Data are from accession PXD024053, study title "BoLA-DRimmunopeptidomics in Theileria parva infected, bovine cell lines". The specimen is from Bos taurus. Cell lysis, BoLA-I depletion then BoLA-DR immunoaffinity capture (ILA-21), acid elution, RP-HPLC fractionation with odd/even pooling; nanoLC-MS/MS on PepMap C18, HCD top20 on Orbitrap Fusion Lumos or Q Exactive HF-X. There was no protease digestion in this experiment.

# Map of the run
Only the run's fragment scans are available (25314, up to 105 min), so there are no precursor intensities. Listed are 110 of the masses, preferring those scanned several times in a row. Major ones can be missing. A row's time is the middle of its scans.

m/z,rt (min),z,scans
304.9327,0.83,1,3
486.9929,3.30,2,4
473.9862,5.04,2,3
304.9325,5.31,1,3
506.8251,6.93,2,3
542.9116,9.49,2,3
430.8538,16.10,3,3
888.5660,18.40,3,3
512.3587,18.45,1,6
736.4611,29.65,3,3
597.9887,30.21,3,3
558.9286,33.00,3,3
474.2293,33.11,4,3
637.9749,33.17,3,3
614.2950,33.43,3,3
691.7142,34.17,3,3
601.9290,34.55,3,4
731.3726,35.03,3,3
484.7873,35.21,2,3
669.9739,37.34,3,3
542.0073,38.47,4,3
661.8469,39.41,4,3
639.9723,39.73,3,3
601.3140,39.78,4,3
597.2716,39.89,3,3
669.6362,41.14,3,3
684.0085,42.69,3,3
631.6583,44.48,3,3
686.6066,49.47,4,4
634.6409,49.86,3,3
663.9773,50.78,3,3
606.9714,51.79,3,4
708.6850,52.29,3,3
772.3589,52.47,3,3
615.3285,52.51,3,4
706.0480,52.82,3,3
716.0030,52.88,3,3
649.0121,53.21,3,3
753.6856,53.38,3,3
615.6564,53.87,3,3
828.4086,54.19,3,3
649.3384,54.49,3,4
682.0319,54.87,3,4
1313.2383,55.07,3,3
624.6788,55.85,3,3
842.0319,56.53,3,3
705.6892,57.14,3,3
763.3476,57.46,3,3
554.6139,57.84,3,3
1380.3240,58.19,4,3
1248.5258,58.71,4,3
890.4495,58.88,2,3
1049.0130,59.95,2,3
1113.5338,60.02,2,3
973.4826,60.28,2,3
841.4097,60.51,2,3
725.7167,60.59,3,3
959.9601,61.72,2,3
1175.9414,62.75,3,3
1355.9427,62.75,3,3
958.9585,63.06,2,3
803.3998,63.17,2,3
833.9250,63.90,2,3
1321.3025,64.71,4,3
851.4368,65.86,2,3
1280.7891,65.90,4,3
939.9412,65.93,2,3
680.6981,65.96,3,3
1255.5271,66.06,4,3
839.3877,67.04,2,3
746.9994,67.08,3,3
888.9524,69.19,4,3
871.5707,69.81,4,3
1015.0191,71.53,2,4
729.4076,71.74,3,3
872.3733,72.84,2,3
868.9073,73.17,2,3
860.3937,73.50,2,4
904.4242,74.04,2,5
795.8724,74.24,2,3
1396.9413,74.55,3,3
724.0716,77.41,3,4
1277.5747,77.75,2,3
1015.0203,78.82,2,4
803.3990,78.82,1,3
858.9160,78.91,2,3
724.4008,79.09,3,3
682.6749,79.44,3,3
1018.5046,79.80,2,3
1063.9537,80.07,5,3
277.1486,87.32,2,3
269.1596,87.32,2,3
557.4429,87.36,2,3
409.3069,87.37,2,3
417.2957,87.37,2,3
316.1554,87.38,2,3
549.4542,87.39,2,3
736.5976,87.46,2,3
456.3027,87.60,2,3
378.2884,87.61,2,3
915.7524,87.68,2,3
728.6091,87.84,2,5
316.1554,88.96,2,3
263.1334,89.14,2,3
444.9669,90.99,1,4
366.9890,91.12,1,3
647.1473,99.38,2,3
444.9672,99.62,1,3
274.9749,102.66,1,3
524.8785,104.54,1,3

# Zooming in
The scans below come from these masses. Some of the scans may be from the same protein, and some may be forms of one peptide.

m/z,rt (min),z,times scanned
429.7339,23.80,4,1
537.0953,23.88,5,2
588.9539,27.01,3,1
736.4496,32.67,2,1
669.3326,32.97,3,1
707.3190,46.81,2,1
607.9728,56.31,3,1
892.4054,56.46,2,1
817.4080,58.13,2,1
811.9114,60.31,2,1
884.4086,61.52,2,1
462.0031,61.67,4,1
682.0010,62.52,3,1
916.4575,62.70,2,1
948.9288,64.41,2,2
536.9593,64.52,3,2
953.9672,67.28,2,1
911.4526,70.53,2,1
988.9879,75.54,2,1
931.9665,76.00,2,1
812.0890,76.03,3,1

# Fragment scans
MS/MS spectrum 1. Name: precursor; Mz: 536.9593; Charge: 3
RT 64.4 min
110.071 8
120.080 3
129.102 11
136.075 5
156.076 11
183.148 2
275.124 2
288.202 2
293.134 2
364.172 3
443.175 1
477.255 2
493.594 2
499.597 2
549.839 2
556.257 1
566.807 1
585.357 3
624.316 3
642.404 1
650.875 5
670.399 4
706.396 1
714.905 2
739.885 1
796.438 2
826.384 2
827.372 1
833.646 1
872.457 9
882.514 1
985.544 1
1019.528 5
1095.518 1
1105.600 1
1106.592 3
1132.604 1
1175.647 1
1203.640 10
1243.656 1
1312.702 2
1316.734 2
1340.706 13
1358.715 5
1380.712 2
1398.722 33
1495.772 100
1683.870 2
Sequence: LPGFRVLSDFLAHH
Est. probability: 0.99
Also possible: none in contention
Peak labels: y(1) 156.076, y(2) 293.134, y(3) 364.172, y(4) 477.255, y(5) 624.316, y(7) 826.384, y(12) 1398.722, y(13) 1495.772, b(6) 670.399, b(9) 985.544, b(10) 1132.604, b(10)(2+) 566.807, b(12) 1316.734, y(2)-H2O 275.124, y(12)-H2O 1380.712, y(13)-NH3(2+) 739.885, a(2) 183.148, a(6) 642.404, immonium H 110.071, immonium F 120.080

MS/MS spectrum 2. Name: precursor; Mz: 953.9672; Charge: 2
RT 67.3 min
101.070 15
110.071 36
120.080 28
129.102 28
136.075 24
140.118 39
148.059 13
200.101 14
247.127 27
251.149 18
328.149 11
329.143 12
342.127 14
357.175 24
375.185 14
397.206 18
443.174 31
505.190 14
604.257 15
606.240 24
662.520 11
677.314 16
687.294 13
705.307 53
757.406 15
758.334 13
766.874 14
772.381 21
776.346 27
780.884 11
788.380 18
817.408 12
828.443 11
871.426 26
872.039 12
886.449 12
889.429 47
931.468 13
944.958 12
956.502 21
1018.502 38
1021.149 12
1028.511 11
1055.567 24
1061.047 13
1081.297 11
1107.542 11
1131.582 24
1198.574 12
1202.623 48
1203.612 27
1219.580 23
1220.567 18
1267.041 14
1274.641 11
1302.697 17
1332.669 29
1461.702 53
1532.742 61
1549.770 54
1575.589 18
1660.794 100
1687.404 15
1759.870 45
Sequence: TPEDYVALSKDIEAQVE
Est. probability: 0.99
Also possible: none in contention
Peak labels: y(1) 148.059, y(2) 247.127, y(3) 375.185, y(8) 931.468, y(9) 1018.502, y(10) 1131.582, y(11) 1202.623, b(3) 328.149, b(4) 443.174, b(5) 606.240, b(6) 705.307, b(7) 776.346, b(8) 889.429, b(11) 1219.580, b(12) 1332.669, b(13) 1461.702, b(14) 1532.742, b(14)(2+) 766.874, b(15) 1660.794, b(16) 1759.870, y(3)-H2O 357.175, b(6)-H2O 687.294, b(7)-H2O 758.334, b(8)-H2O 871.426, a(6) 677.314, prec-H2O(2+) 944.958, internal-AQ 200.101, internal-EAQ 329.143, internal-PED 342.127, internal-PEDY 505.190, internal-PEDYV 604.257, immonium Q 101.070, immonium Y 136.075

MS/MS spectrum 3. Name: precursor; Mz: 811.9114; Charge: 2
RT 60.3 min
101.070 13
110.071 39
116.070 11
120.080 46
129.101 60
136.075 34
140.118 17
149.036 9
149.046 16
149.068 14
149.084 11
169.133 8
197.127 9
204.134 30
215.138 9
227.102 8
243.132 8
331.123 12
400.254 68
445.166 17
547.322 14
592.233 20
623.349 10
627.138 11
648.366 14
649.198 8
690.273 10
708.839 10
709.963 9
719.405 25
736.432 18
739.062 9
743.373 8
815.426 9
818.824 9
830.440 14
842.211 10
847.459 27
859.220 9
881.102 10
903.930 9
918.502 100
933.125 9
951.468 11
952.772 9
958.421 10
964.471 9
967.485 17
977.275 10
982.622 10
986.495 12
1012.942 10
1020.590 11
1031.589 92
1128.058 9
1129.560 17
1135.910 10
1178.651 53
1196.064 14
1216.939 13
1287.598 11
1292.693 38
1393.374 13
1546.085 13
Sequence: SDQNFLAQATFPVKG
Est. probability: 0.99
Also possible: none in contention
Peak labels: y(2) 204.134, y(4) 400.254, y(5) 547.322, y(6) 648.366, y(7) 719.405, y(8) 847.459, y(9) 918.502, y(10) 1031.589, y(11) 1178.651, y(12) 1292.693, b(3) 331.123, b(4) 445.166, b(5) 592.233, y(8)-NH3 830.440, b(9)-NH3 958.421, internal-PV-CO 169.133, internal-PV 197.127, immonium Q 101.070, immonium F 120.080

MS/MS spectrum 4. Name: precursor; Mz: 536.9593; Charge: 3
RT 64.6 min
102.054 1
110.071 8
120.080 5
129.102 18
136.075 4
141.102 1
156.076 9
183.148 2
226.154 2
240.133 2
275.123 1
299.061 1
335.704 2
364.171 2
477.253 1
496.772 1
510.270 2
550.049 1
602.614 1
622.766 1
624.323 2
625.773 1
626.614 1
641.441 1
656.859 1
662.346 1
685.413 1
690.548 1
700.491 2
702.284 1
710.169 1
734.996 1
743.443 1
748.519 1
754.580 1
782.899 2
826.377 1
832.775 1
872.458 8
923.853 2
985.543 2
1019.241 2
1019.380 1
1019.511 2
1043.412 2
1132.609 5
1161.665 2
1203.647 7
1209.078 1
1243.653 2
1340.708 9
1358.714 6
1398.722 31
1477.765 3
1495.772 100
The same precursor as scan 1 and at about the same time. Shared peaks include scan 1's b(10), y(1), y(3), y(4), y(5), y(7), y(12) and y(13).
Sequence: LPGFRVLSDFLAHH
Est. probability: 0.99
Also possible: none in contention
Peak labels: y(1) 156.076, y(3) 364.171, y(4) 477.253, y(5) 624.323, y(7) 826.377, y(12) 1398.722, y(13) 1495.772, b(6)(2+) 335.704, b(9) 985.543, b(10) 1132.609, y(2)-H2O 275.123, y(11)-H2O(2+) 662.346, y(13)-H2O 1477.765, a(2) 183.148, immonium H 110.071, immonium F 120.080

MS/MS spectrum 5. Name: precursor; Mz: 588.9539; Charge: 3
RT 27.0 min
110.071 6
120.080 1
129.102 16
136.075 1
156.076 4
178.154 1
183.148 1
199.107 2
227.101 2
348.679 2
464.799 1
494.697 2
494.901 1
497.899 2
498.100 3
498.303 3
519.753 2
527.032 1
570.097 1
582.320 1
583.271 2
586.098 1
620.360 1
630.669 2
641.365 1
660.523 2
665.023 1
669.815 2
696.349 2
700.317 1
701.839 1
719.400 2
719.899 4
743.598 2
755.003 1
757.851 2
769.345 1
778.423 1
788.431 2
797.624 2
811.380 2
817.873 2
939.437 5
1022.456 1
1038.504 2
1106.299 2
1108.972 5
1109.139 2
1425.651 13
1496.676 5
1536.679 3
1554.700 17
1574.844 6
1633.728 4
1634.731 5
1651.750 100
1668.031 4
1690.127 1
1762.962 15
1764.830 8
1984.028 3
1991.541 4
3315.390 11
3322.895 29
Sequence: IPESYHVQDNGRNVH
Est. probability: 0.99
Also possible: none in contention
Peak labels: y(1) 156.076, y(6) 696.349, y(6)(2+) 348.679, y(7) 811.380, y(8) 939.437, y(9) 1038.504, y(9)(2+) 519.753, y(11)(2+) 669.815, y(12) 1425.651, y(13) 1554.700, y(14) 1651.750, y(13)-H2O 1536.679, y(13)-NH3(2+) 769.345, y(14)-H2O 1633.728, y(14)-NH3 1634.731, y(14)-NH3(2+) 817.873, a(2) 183.148, prec-NH3(3+) 583.271, prec 1764.830, internal-PE-CO 199.107, internal-PE 227.101, immonium H 110.071, immonium Y 136.075

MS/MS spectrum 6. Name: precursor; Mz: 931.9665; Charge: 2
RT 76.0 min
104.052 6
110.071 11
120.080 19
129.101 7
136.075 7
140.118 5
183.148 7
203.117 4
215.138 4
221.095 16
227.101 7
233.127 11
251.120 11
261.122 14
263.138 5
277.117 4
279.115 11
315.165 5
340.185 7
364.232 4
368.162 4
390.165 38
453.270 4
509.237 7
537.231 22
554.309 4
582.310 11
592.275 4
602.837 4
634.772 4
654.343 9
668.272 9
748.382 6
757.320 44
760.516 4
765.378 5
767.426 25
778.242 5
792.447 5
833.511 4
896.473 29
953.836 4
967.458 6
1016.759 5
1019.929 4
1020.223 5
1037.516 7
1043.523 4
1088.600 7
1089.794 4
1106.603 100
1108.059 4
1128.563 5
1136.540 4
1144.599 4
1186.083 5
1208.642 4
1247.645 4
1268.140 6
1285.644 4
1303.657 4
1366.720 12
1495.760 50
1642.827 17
Sequence: GKEPELLEPIPYEFMA
Est. probability: 0.99
Also possible: none in contention
Peak labels: y(2) 221.095, y(3) 368.162, y(6) 757.320, y(8) 967.458, b(3) 315.165, b(6) 654.343, b(7) 767.426, b(8) 896.473, b(10) 1106.603, b(12) 1366.720, b(13) 1495.760, b(13)(2+) 748.382, b(14) 1642.827, b(10)-H2O 1088.600, internal-EP 227.101, internal-PY-CO 233.127, internal-FM-CO 251.120, internal-PY 261.122, internal-EF 277.117, internal-FM 279.115, internal-PEL 340.185, internal-PYE 390.165, internal-PELL 453.270, internal-PYEF 537.231, internal-PELLE 582.310, internal-PYEFM 668.272, immonium M 104.052, immonium F 120.080, immonium Y 136.075

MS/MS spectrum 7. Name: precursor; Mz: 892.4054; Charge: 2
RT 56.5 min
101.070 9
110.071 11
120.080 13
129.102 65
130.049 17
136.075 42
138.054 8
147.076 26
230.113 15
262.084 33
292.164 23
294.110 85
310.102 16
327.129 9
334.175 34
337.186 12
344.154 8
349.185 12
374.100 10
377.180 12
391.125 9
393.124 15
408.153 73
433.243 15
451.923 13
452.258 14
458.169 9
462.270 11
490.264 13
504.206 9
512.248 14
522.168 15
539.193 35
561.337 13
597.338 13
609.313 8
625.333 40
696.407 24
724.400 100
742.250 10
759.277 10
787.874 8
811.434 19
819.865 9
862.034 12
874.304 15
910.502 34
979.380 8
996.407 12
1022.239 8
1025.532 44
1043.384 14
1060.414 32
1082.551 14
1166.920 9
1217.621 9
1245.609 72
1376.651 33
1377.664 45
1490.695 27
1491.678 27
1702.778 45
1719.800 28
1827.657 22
Sequence: YKGYLVSVDGYMNM(ox)Q
Est. probability: 0.99
Also possible: none in contention
Peak labels: y(1) 147.076, y(2) 294.110, y(3) 408.153, y(4) 539.193, y(6) 759.277, y(7) 874.304, b(2) 292.164, b(3) 349.185, b(4) 512.248, b(5) 625.333, b(6) 724.400, b(7) 811.434, b(8) 910.502, b(9) 1025.532, b(10) 1082.551, b(11) 1245.609, b(12) 1376.651, b(13) 1490.695, y(1)-NH3 130.049, y(2)-CH4SO 230.113, y(3)-CH4SO 344.154, y(3)-NH3 391.125, y(4)-NH3 522.168, y(6)-NH3 742.250, y(9)-CH4SO 996.407, y(9)-NH3 1043.384, a(5) 597.338, a(6) 696.407, a(11) 1217.621, internal-NM(ox) 262.084, internal-GYL 334.175, internal-MNM(ox) 393.124, internal-GYLV 433.243, internal-KGYL 462.270, immonium Q 101.070, immonium Y 136.075, b(12)+i 1377.664

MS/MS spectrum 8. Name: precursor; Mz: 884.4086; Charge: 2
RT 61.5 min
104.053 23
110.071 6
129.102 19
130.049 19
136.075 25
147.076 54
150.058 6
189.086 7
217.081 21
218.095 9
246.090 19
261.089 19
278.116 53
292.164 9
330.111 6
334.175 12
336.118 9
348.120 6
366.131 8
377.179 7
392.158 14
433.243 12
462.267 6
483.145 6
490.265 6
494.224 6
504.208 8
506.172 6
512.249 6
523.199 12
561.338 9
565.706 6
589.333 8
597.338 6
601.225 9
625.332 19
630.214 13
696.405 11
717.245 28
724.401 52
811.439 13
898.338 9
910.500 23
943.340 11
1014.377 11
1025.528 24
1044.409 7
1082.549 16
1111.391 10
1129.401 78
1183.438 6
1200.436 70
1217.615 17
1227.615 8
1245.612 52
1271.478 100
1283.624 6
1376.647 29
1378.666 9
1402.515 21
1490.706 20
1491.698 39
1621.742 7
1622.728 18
Relative to scan 7, this peptide measures about 15.99 Da lighter. The peaks in common include that scan's b(7), b(8), b(9), b(10), b(11), b(12), b(13) and y(1). Shifted by that mass: that scan's y(2) to 278.116, y(3) to 392.158, y(4) to 523.199.
Sequence: YKGYLVSVDGYMNMQ
Est. probability: 0.99
Also possible: none in contention
Peak labels: y(1) 147.076, y(2) 278.116, y(3) 392.158, y(4) 523.199, y(9) 1044.409, b(2) 292.164, b(4) 512.249, b(5) 625.332, b(6) 724.401, b(7) 811.439, b(8) 910.500, b(9) 1025.528, b(10) 1082.549, b(11) 1245.612, b(12) 1376.647, b(13) 1490.706, b(14) 1621.742, y(1)-NH3 130.049, y(2)-NH3 261.089, y(4)-NH3 506.172, a(5) 597.338, a(6) 696.405, a(11) 1217.615, internal-MN-CO 218.095, internal-MN 246.090, internal-GYL 334.175, internal-DGY 336.118, internal-GYLV 433.243, internal-KGYL 462.267, immonium M 104.053, immonium Y 136.075
Probably co-isolated: DDDHFSPEADAAMSEM [z=2] - y(1) 150.058, y(3) 366.131, b(4) 483.145, b(5) 630.214, b(6) 717.245, b(8) 943.340, b(9) 1014.377, b(10) 1129.401, b(11) 1200.436, b(12) 1271.478, b(13) 1402.515

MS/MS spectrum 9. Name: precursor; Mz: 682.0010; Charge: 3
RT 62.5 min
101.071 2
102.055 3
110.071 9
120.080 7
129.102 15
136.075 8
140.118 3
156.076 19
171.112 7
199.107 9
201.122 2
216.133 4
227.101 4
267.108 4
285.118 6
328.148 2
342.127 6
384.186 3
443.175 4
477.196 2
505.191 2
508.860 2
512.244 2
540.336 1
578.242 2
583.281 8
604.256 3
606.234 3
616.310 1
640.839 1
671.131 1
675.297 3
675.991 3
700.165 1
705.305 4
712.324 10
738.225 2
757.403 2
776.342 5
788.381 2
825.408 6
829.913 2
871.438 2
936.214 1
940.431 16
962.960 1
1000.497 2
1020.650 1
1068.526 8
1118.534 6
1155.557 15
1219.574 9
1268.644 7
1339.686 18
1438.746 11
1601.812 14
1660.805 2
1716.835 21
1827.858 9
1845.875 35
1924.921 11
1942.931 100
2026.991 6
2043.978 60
Relative to scan 2, the neutral mass is about 137.06 Da heavier. The peaks in common include scan 2's b(3), b(4), b(5), b(6), b(7), b(11) and b(15). Moved by the same mass: that scan's y(1) to 285.118 (y(2) here), y(2) to 384.186 (y(3) here), y(3) to 512.244 (y(4) here), y(8) to 1068.526 (y(9) here), y(9) to 1155.557 (y(10) here).
Sequence: TPEDYVALSKDIEAQVEH
Est. probability: 0.99
Also possible: none in contention
Peak labels: y(1) 156.076, y(2) 285.118, y(3) 384.186, y(4) 512.244, y(5) 583.281, y(6) 712.324, y(7) 825.408, y(8) 940.431, y(9) 1068.526, y(10) 1155.557, y(11) 1268.644, y(12) 1339.686, y(13) 1438.746, y(14) 1601.812, y(15) 1716.835, y(16) 1845.875, y(17) 1942.931, b(2) 199.107, b(3) 328.148, b(4) 443.175, b(5) 606.234, b(6) 705.305, b(7) 776.342, b(11) 1219.574, b(15) 1660.805, y(2)-H2O 267.108, y(16)-H2O 1827.858, y(17)-H2O 1924.921, y(17)-H2O(2+) 962.960, b(16)-H2O(2+) 871.438, a(2) 171.112, a(5) 578.242, prec-H2O(3+) 675.991, prec 2043.978, internal-LS 201.122, internal-SK 216.133, internal-PE 227.101, internal-PED 342.127, internal-PEDY 505.191, internal-PEDYV 604.256, internal-PEDYVA 675.297, immonium Q 101.071, immonium E 102.055, immonium H 110.071, immonium Y 136.075

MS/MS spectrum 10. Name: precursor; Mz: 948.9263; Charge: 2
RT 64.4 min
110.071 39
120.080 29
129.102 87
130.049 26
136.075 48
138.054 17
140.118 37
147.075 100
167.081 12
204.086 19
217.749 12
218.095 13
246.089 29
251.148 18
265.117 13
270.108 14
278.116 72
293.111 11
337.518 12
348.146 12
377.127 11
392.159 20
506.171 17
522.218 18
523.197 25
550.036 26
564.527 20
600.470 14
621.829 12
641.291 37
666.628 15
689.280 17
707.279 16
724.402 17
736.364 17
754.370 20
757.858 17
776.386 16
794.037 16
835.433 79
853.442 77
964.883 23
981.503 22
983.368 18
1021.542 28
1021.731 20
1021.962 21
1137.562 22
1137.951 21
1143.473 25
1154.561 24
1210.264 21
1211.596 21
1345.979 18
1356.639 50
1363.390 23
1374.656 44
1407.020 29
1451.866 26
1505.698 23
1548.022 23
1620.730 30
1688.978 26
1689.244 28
Compared with scan 8, the neutral mass is about 129.04 Da heavier. The peaks in common include scan 8's y(1), y(2), y(3) and y(4). Moved by the same mass: that scan's b(4) to 641.291 (b(5) here), b(5) to 754.370 (b(6) here), b(6) to 853.442 (b(7) here), b(9) to 1154.561 (b(10) here), b(10) to 1211.596 (b(11) here).
Sequence: EYKGYLVSVDGYMNMQ
Est. probability: 0.99
Also possible: none in contention
Peak labels: y(1) 147.075, y(2) 278.116, y(3) 392.159, y(4) 523.197, y(10) 1143.473, b(2) 293.111, b(5) 641.291, b(6) 754.370, b(7) 853.442, b(10) 1154.561, b(11) 1211.596, b(12) 1374.656, b(13) 1505.698, y(1)-NH3 130.049, y(4)-NH3 506.171, b(6)-H2O 736.364, b(7)-H2O 835.433, b(9)-H2O 1021.542, b(10)-NH3 1137.562, b(12)-H2O 1356.639, a(2) 265.117, internal-MN-CO 218.095, internal-MN 246.089, internal-MNM 377.127, immonium Y 136.075

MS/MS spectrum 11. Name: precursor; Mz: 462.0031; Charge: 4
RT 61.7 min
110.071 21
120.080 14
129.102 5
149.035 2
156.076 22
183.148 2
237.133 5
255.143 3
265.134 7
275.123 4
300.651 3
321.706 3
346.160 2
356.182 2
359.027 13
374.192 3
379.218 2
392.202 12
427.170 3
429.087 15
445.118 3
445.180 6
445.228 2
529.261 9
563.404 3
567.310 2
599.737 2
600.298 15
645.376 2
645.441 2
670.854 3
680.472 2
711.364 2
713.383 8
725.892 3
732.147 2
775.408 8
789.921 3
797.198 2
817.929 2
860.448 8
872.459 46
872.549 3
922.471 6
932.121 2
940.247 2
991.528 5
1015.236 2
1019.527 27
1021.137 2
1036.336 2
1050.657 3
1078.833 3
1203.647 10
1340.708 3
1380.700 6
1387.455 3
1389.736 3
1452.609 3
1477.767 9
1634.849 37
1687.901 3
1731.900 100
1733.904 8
Compared with scan 1, this peptide measures about 236.13 Da heavier. Shared peaks include scan 1's y(1). Moved by the same mass: that scan's y(2) to 529.261 (y(4) here), y(3) to 600.298 (y(5) here), y(4) to 713.383 (y(6) here), y(5) to 860.448 (y(7) here), y(12) to 1634.849 (y(14) here).
Sequence: LPGFRVLSDFLAHHVH
Est. probability: 0.99
Also possible: none in contention
Peak labels: y(1) 156.076, y(2) 255.143, y(3) 392.202, y(4) 529.261, y(4)(2+) 265.134, y(5) 600.298, y(5)(2+) 300.651, y(6) 713.383, y(7) 860.448, y(14) 1634.849, y(14)(2+) 817.929, y(15) 1731.900, y(2)-H2O 237.133, y(3)-H2O 374.192, a(2) 183.148, internal-HH 275.123, internal-AHH 346.160, internal-AHHV 445.228, immonium H 110.071, immonium F 120.080

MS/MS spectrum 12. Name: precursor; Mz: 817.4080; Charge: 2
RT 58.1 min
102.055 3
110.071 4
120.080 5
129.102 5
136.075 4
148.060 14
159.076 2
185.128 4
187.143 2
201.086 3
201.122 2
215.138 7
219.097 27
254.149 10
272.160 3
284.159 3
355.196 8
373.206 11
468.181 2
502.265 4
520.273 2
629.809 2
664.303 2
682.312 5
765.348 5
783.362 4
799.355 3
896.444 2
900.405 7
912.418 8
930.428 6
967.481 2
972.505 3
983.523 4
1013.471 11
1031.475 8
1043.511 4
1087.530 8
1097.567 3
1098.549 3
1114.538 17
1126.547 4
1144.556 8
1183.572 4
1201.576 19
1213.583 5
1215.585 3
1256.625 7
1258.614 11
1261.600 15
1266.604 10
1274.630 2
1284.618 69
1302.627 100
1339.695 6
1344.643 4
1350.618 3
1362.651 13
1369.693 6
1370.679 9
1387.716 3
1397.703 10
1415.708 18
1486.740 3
Sequence: ASLTFTLTHDNTIAE
Est. probability: 0.99
Also possible: none in contention
Peak labels: y(1) 148.060, y(2) 219.097, y(7) 799.355, y(8) 900.405, y(9) 1013.471, y(10) 1114.538, y(11) 1261.600, y(12) 1362.651, b(2) 159.076, b(3) 272.160, b(4) 373.206, b(5) 520.273, b(9) 972.505, b(10) 1087.530, b(11) 1201.576, b(12) 1302.627, b(13) 1415.708, b(14) 1486.740, y(2)-H2O 201.086, y(12)-H2O 1344.643, b(3)-H2O 254.149, b(4)-H2O 355.196, b(5)-H2O 502.265, b(11)-H2O 1183.572, b(12)-H2O 1284.618, b(13)-H2O 1397.703, a(12) 1274.630, a(13) 1387.716, internal-IA 185.128, internal-LT-CO 187.143, internal-SL 201.122, internal-LT 215.138, internal-THDN 468.181, immonium E 102.055, immonium H 110.071, immonium F 120.080

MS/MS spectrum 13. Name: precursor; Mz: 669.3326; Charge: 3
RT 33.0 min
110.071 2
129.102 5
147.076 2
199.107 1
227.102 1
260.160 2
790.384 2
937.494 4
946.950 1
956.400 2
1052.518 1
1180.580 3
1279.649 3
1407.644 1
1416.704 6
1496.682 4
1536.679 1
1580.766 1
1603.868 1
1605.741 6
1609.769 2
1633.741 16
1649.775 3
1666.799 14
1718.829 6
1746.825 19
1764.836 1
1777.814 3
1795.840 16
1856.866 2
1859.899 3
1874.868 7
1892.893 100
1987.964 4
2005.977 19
Relative to scan 5, the neutral mass is about 241.14 Da heavier. Shifted by that mass, divided by the ion's charge: scan 5's y(6) to 937.494 (y(8) here), y(7) to 1052.518 (y(9) here), y(8) to 1180.580 (y(10) here), y(9) to 1279.649 (y(11) here), y(11)(2+) to 790.384 (y(13)(2+) here).
Sequence: IPESYHVQDNGRNVHLQ
Est. probability: 0.99
Also possible: none in contention
Peak labels: y(1) 147.076, y(2) 260.160, y(8) 937.494, y(9) 1052.518, y(10) 1180.580, y(11) 1279.649, y(12) 1416.704, y(13)(2+) 790.384, y(14) 1666.799, y(15) 1795.840, y(16) 1892.893, y(16)(2+) 946.950, b(14) 1609.769, b(15) 1746.825, b(16) 1859.899, y(14)-NH3 1649.775, y(16)-H2O 1874.868, a(15) 1718.829, prec 2005.977, internal-PE-CO 199.107, internal-PE 227.102, immonium H 110.071

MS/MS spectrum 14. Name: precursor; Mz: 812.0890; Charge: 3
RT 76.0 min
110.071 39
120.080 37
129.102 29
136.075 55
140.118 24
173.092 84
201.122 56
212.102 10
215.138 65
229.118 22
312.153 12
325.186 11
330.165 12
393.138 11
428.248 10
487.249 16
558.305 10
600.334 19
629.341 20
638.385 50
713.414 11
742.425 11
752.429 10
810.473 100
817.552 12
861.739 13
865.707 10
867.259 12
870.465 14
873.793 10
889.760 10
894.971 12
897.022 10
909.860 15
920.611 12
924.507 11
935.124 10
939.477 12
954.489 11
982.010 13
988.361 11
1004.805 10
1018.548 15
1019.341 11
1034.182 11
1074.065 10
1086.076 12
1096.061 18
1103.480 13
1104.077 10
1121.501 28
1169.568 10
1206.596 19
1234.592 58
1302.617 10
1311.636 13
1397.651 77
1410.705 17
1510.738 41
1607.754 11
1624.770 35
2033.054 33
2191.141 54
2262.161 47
Sequence: DLTEEEFRTIYLNPLLKDAPG
Est. probability: 0.99
Also possible: none in contention
Peak labels: y(2) 173.092, y(5) 487.249, y(6) 600.334, y(7) 713.414, y(8) 810.473, y(9) 924.507, b(2) 229.118, b(3) 330.165, b(9) 1121.501, b(10) 1234.592, b(11) 1397.651, b(12) 1510.738, b(13) 1624.770, b(18) 2191.141, b(18)(2+) 1096.061, b(19) 2262.161, b(3)-H2O 312.153, b(13)-NH3 1607.754, a(2) 201.122, a(10) 1206.596, internal-NP 212.102, internal-LT 215.138, internal-LNP 325.186, internal-LKDA 428.248, internal-PLLKDA 638.385, immonium F 120.080, immonium Y 136.075

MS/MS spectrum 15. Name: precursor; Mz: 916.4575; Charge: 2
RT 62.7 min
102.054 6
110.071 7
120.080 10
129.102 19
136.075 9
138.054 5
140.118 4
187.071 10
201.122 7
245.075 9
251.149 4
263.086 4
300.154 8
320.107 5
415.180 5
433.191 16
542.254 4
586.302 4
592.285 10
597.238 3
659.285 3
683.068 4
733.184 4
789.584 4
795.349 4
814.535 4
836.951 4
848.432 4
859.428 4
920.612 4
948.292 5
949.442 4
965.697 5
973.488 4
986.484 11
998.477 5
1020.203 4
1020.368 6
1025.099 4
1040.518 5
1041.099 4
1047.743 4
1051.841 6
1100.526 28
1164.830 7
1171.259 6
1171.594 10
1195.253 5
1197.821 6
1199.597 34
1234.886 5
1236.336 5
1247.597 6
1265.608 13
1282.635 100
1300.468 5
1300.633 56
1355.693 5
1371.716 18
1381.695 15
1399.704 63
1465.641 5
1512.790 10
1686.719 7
Sequence: VGQWVRMENVTVLGED
Est. probability: 0.90
Also possible: none in contention
Peak labels: y(2) 263.086, y(3) 320.107, y(4) 433.191, b(8) 986.484, b(9) 1100.526, b(10) 1199.597, b(11) 1300.633, b(12) 1399.704, b(13) 1512.790, y(2)-H2O 245.075, y(4)-H2O 415.180, b(9)-NH3(2+) 542.254, b(11)-H2O 1282.635, b(12)-H2O 1381.695, a(2) 129.102, a(10) 1171.594, a(12) 1371.716, internal-GE 187.071, internal-VT 201.122, internal-LGE 300.154, immonium E 102.054

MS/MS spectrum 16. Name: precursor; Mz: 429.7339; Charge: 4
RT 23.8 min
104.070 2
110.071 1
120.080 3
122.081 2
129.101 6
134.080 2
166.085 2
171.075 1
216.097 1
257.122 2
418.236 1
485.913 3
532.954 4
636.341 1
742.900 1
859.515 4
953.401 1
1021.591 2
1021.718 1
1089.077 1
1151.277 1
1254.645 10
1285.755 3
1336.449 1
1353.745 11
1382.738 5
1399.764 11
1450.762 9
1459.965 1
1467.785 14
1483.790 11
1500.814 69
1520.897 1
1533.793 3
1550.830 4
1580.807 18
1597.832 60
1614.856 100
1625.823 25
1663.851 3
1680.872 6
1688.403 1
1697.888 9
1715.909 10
Sequence: TNTKGKRRGTRYMF
Est. probability: 0.90
Also possible: none in contention
Peak labels: y(1) 166.085, y(10)(2+) 636.341, y(11) 1399.764, y(12) 1500.814, y(13) 1614.856, b(2) 216.097, b(13) 1550.830, y(10)-NH3 1254.645, y(11)-NH3 1382.738, y(12)-NH3 1483.790, y(13)-NH3 1597.832, b(13)-NH3 1533.793, prec 1715.909, immonium F 120.080

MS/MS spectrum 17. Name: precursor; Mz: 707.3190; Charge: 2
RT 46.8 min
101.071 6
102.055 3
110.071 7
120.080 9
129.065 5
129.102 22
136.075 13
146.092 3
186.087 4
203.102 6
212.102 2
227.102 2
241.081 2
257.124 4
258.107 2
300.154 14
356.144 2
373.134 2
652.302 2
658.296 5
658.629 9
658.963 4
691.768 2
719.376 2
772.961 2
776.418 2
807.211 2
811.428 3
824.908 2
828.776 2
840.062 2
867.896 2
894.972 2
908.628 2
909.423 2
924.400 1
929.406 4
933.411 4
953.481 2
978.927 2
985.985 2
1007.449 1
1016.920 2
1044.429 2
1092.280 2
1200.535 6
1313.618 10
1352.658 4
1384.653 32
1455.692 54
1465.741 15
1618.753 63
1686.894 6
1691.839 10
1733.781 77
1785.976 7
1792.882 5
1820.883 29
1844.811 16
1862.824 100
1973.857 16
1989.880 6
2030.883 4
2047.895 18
Sequence: none found

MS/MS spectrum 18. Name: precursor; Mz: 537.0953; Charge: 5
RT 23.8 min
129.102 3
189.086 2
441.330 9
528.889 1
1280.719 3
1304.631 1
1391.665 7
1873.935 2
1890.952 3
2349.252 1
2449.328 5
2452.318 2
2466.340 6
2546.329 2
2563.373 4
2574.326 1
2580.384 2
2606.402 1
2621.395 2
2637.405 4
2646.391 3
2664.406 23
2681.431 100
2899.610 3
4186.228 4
Sequence: TNTKGKRRGTRYMFSRPFRKHG
Est. probability: 0.60
Also possible: none in contention
Peak labels: y(20) 2466.340, y(21) 2580.384, b(21) 2606.402, y(20)-NH3 2449.328, y(21)-NH3 2563.373, b(20)-NH3 2452.318, prec 2681.431

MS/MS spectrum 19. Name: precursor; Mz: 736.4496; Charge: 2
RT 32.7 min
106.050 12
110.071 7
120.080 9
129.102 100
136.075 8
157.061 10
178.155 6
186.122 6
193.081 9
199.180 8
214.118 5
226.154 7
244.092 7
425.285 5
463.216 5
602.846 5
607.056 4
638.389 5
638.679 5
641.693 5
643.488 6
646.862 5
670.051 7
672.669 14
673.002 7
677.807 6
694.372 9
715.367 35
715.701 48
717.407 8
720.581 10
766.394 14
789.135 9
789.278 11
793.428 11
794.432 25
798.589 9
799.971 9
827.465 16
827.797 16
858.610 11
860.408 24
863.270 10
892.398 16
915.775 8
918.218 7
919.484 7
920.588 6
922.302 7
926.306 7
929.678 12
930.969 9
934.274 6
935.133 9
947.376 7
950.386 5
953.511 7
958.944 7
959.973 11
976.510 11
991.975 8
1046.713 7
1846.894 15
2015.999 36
Sequence: no confident match

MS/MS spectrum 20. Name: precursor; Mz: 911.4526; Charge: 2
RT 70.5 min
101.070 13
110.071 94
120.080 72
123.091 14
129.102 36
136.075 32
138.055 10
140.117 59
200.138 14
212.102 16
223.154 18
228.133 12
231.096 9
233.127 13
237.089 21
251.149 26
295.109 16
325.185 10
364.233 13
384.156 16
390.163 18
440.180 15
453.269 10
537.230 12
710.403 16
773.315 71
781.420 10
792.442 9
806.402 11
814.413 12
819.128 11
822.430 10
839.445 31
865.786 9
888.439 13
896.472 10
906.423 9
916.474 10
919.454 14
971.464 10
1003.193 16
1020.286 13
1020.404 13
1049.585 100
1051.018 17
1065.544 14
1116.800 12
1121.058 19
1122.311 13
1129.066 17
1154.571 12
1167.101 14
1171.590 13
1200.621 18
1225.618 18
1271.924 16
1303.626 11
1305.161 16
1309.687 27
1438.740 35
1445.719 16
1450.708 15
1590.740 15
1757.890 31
Sequence: KEPELLEPIPYEFM(ox)A
Est. probability: 0.90
Also possible: none in contention
Peak labels: y(2) 237.089, y(3) 384.156, y(6) 773.315, b(6) 710.403, b(7) 839.445, b(9) 1049.585, b(11) 1309.687, b(12) 1438.740, y(8)-CH4SO 919.454, internal-PYE 390.163, internal-YEF 440.180, internal-PELL 453.269, internal-PYEF 537.230, immonium F 120.080, immonium Y 136.075

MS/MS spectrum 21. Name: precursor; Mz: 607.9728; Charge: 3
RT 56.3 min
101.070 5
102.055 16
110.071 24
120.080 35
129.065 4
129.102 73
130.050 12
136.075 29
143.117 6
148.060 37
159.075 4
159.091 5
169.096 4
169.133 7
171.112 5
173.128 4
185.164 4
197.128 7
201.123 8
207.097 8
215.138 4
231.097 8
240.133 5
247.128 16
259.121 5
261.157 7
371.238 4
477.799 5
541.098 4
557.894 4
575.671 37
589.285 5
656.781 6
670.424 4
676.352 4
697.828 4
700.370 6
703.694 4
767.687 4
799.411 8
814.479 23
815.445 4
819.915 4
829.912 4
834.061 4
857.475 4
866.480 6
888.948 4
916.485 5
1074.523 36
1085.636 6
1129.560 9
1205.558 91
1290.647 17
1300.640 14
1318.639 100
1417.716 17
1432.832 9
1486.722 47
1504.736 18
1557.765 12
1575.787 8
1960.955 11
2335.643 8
Sequence: ASKHYLSATDMLVSAVE
Est. probability: 0.99
Also possible: none in contention
Peak labels: y(1) 148.060, y(2) 247.128, b(2) 159.075, b(6) 700.370, b(10) 1074.523, b(11) 1205.558, b(12) 1318.639, b(13) 1417.716, b(14) 1504.736, b(15) 1575.787, y(1)-H2O 130.050, b(12)-H2O 1300.640, b(14)-H2O 1486.722, b(15)-H2O 1557.765, a(12) 1290.647, internal-AV-CO 143.117, internal-AV 171.112, internal-LS-CO 173.128, internal-LS 201.123, immonium E 102.055, immonium H 110.071, immonium Y 136.075

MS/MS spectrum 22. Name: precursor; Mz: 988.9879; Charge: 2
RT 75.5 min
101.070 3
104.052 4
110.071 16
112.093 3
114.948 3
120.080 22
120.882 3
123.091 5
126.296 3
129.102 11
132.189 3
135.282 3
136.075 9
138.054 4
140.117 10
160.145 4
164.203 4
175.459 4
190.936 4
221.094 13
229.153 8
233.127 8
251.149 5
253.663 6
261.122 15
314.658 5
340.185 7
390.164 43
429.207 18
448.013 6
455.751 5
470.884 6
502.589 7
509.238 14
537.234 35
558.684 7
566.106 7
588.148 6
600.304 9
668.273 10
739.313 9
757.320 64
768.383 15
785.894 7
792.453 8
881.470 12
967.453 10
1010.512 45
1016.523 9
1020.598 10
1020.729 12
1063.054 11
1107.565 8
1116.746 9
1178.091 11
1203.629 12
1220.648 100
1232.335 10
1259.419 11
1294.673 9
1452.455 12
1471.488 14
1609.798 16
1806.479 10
Compared with scan 6, this peptide measures about 114.04 Da heavier. Recurring here: that scan's y(2), y(6) and y(8). Shifted by that mass: scan 6's b(3) to 429.207 (b(4) here), b(6) to 768.383 (b(7) here), b(7) to 881.470 (b(8) here), b(8) to 1010.512 (b(9) here), b(10) to 1220.648 (b(11) here).
Sequence: NGKEPELLEPIPYEFMA
Est. probability: 0.99
Also possible: none in contention
Peak labels: y(2) 221.094, y(6) 757.320, y(8) 967.453, b(4) 429.207, b(7) 768.383, b(8) 881.470, b(9) 1010.512, b(10) 1107.565, b(11) 1220.648, b(14) 1609.798, y(6)-H2O 739.313, b(5)-NH3 509.238, b(11)-NH3 1203.629, internal-PY-CO 233.127, internal-PY 261.122, internal-PEL 340.185, internal-PYE 390.164, internal-PYEF 537.234, internal-PIPYE 600.304, internal-PYEFM 668.273, immonium M 104.052, immonium F 120.080, immonium Y 136.075

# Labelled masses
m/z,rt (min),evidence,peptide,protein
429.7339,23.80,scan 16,TNTKGKRRGTRYMF,RPL21
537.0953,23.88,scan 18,TNTKGKRRGTRYMFSRPFRKHG (uncertain),"RPL21, if the peptide is right"
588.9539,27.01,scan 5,IPESYHVQDNGRNVH,ANKRD13A
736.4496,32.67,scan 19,unassigned,-
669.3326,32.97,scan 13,IPESYHVQDNGRNVHLQ,ANKRD13A
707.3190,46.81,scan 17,unassigned,-
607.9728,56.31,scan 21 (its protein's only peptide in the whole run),ASKHYLSATDMLVSAVE,EXOC4 (rests on one peptide)
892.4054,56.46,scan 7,YKGYLVSVDGYMNM(ox)Q,SNRPF
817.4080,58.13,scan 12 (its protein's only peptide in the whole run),ASLTFTLTHDNTIAE,CMTM6 (rests on one peptide)
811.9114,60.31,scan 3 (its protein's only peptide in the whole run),SDQNFLAQATFPVKG,PLCG1 (rests on one peptide)
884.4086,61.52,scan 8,YKGYLVSVDGYMNMQ,SNRPF
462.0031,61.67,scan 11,LPGFRVLSDFLAHHVH,WDFY4
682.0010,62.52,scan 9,TPEDYVALSKDIEAQVEH,H6PD
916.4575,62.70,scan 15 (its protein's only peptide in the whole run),VGQWVRMENVTVLGED,GMPPB (rests on one peptide)
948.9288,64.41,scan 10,EYKGYLVSVDGYMNMQ,SNRPF
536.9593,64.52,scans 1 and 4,LPGFRVLSDFLAHH,WDFY4
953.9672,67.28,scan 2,TPEDYVALSKDIEAQVE,H6PD
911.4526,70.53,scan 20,KEPELLEPIPYEFM(ox)A,RPL21
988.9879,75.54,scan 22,NGKEPELLEPIPYEFMA,RPL21
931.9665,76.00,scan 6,GKEPELLEPIPYEFMA,RPL21
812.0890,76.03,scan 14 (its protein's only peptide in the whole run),DLTEEEFRTIYLNPLLKDAPG,CTSF (rests on one peptide)

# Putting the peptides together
- Scans 1, 4 and 11: 2 peptides of WDFY family member 4 (WDFY4, F1MG90). These scans cover residues 1701-1716 of its 3188 residues.
- Scans 2 and 9: 2 peptides of H6PD protein (H6PD, Q0P587). These scans cover residues 116-133 of its 277 residues.
- Scans 5 and 13: 2 peptides of Ankyrin repeat domain 13A (ANKRD13A, F1N545). These scans cover residues 466-482 of its 591 residues.
- Scans 6, 16, 20 and 22: 4 peptides of Large ribosomal subunit protein eL21 (RPL21, Q861S4). These scans cover residues 2-15 and 144-160 of its 160 residues. Scan 18 may belong here too.
- Scans 7, 8 and 10: 2 peptides of Small nuclear ribonucleoprotein F (SNRPF, Q3T0Z8). These scans cover residues 28-43 of its 86 residues.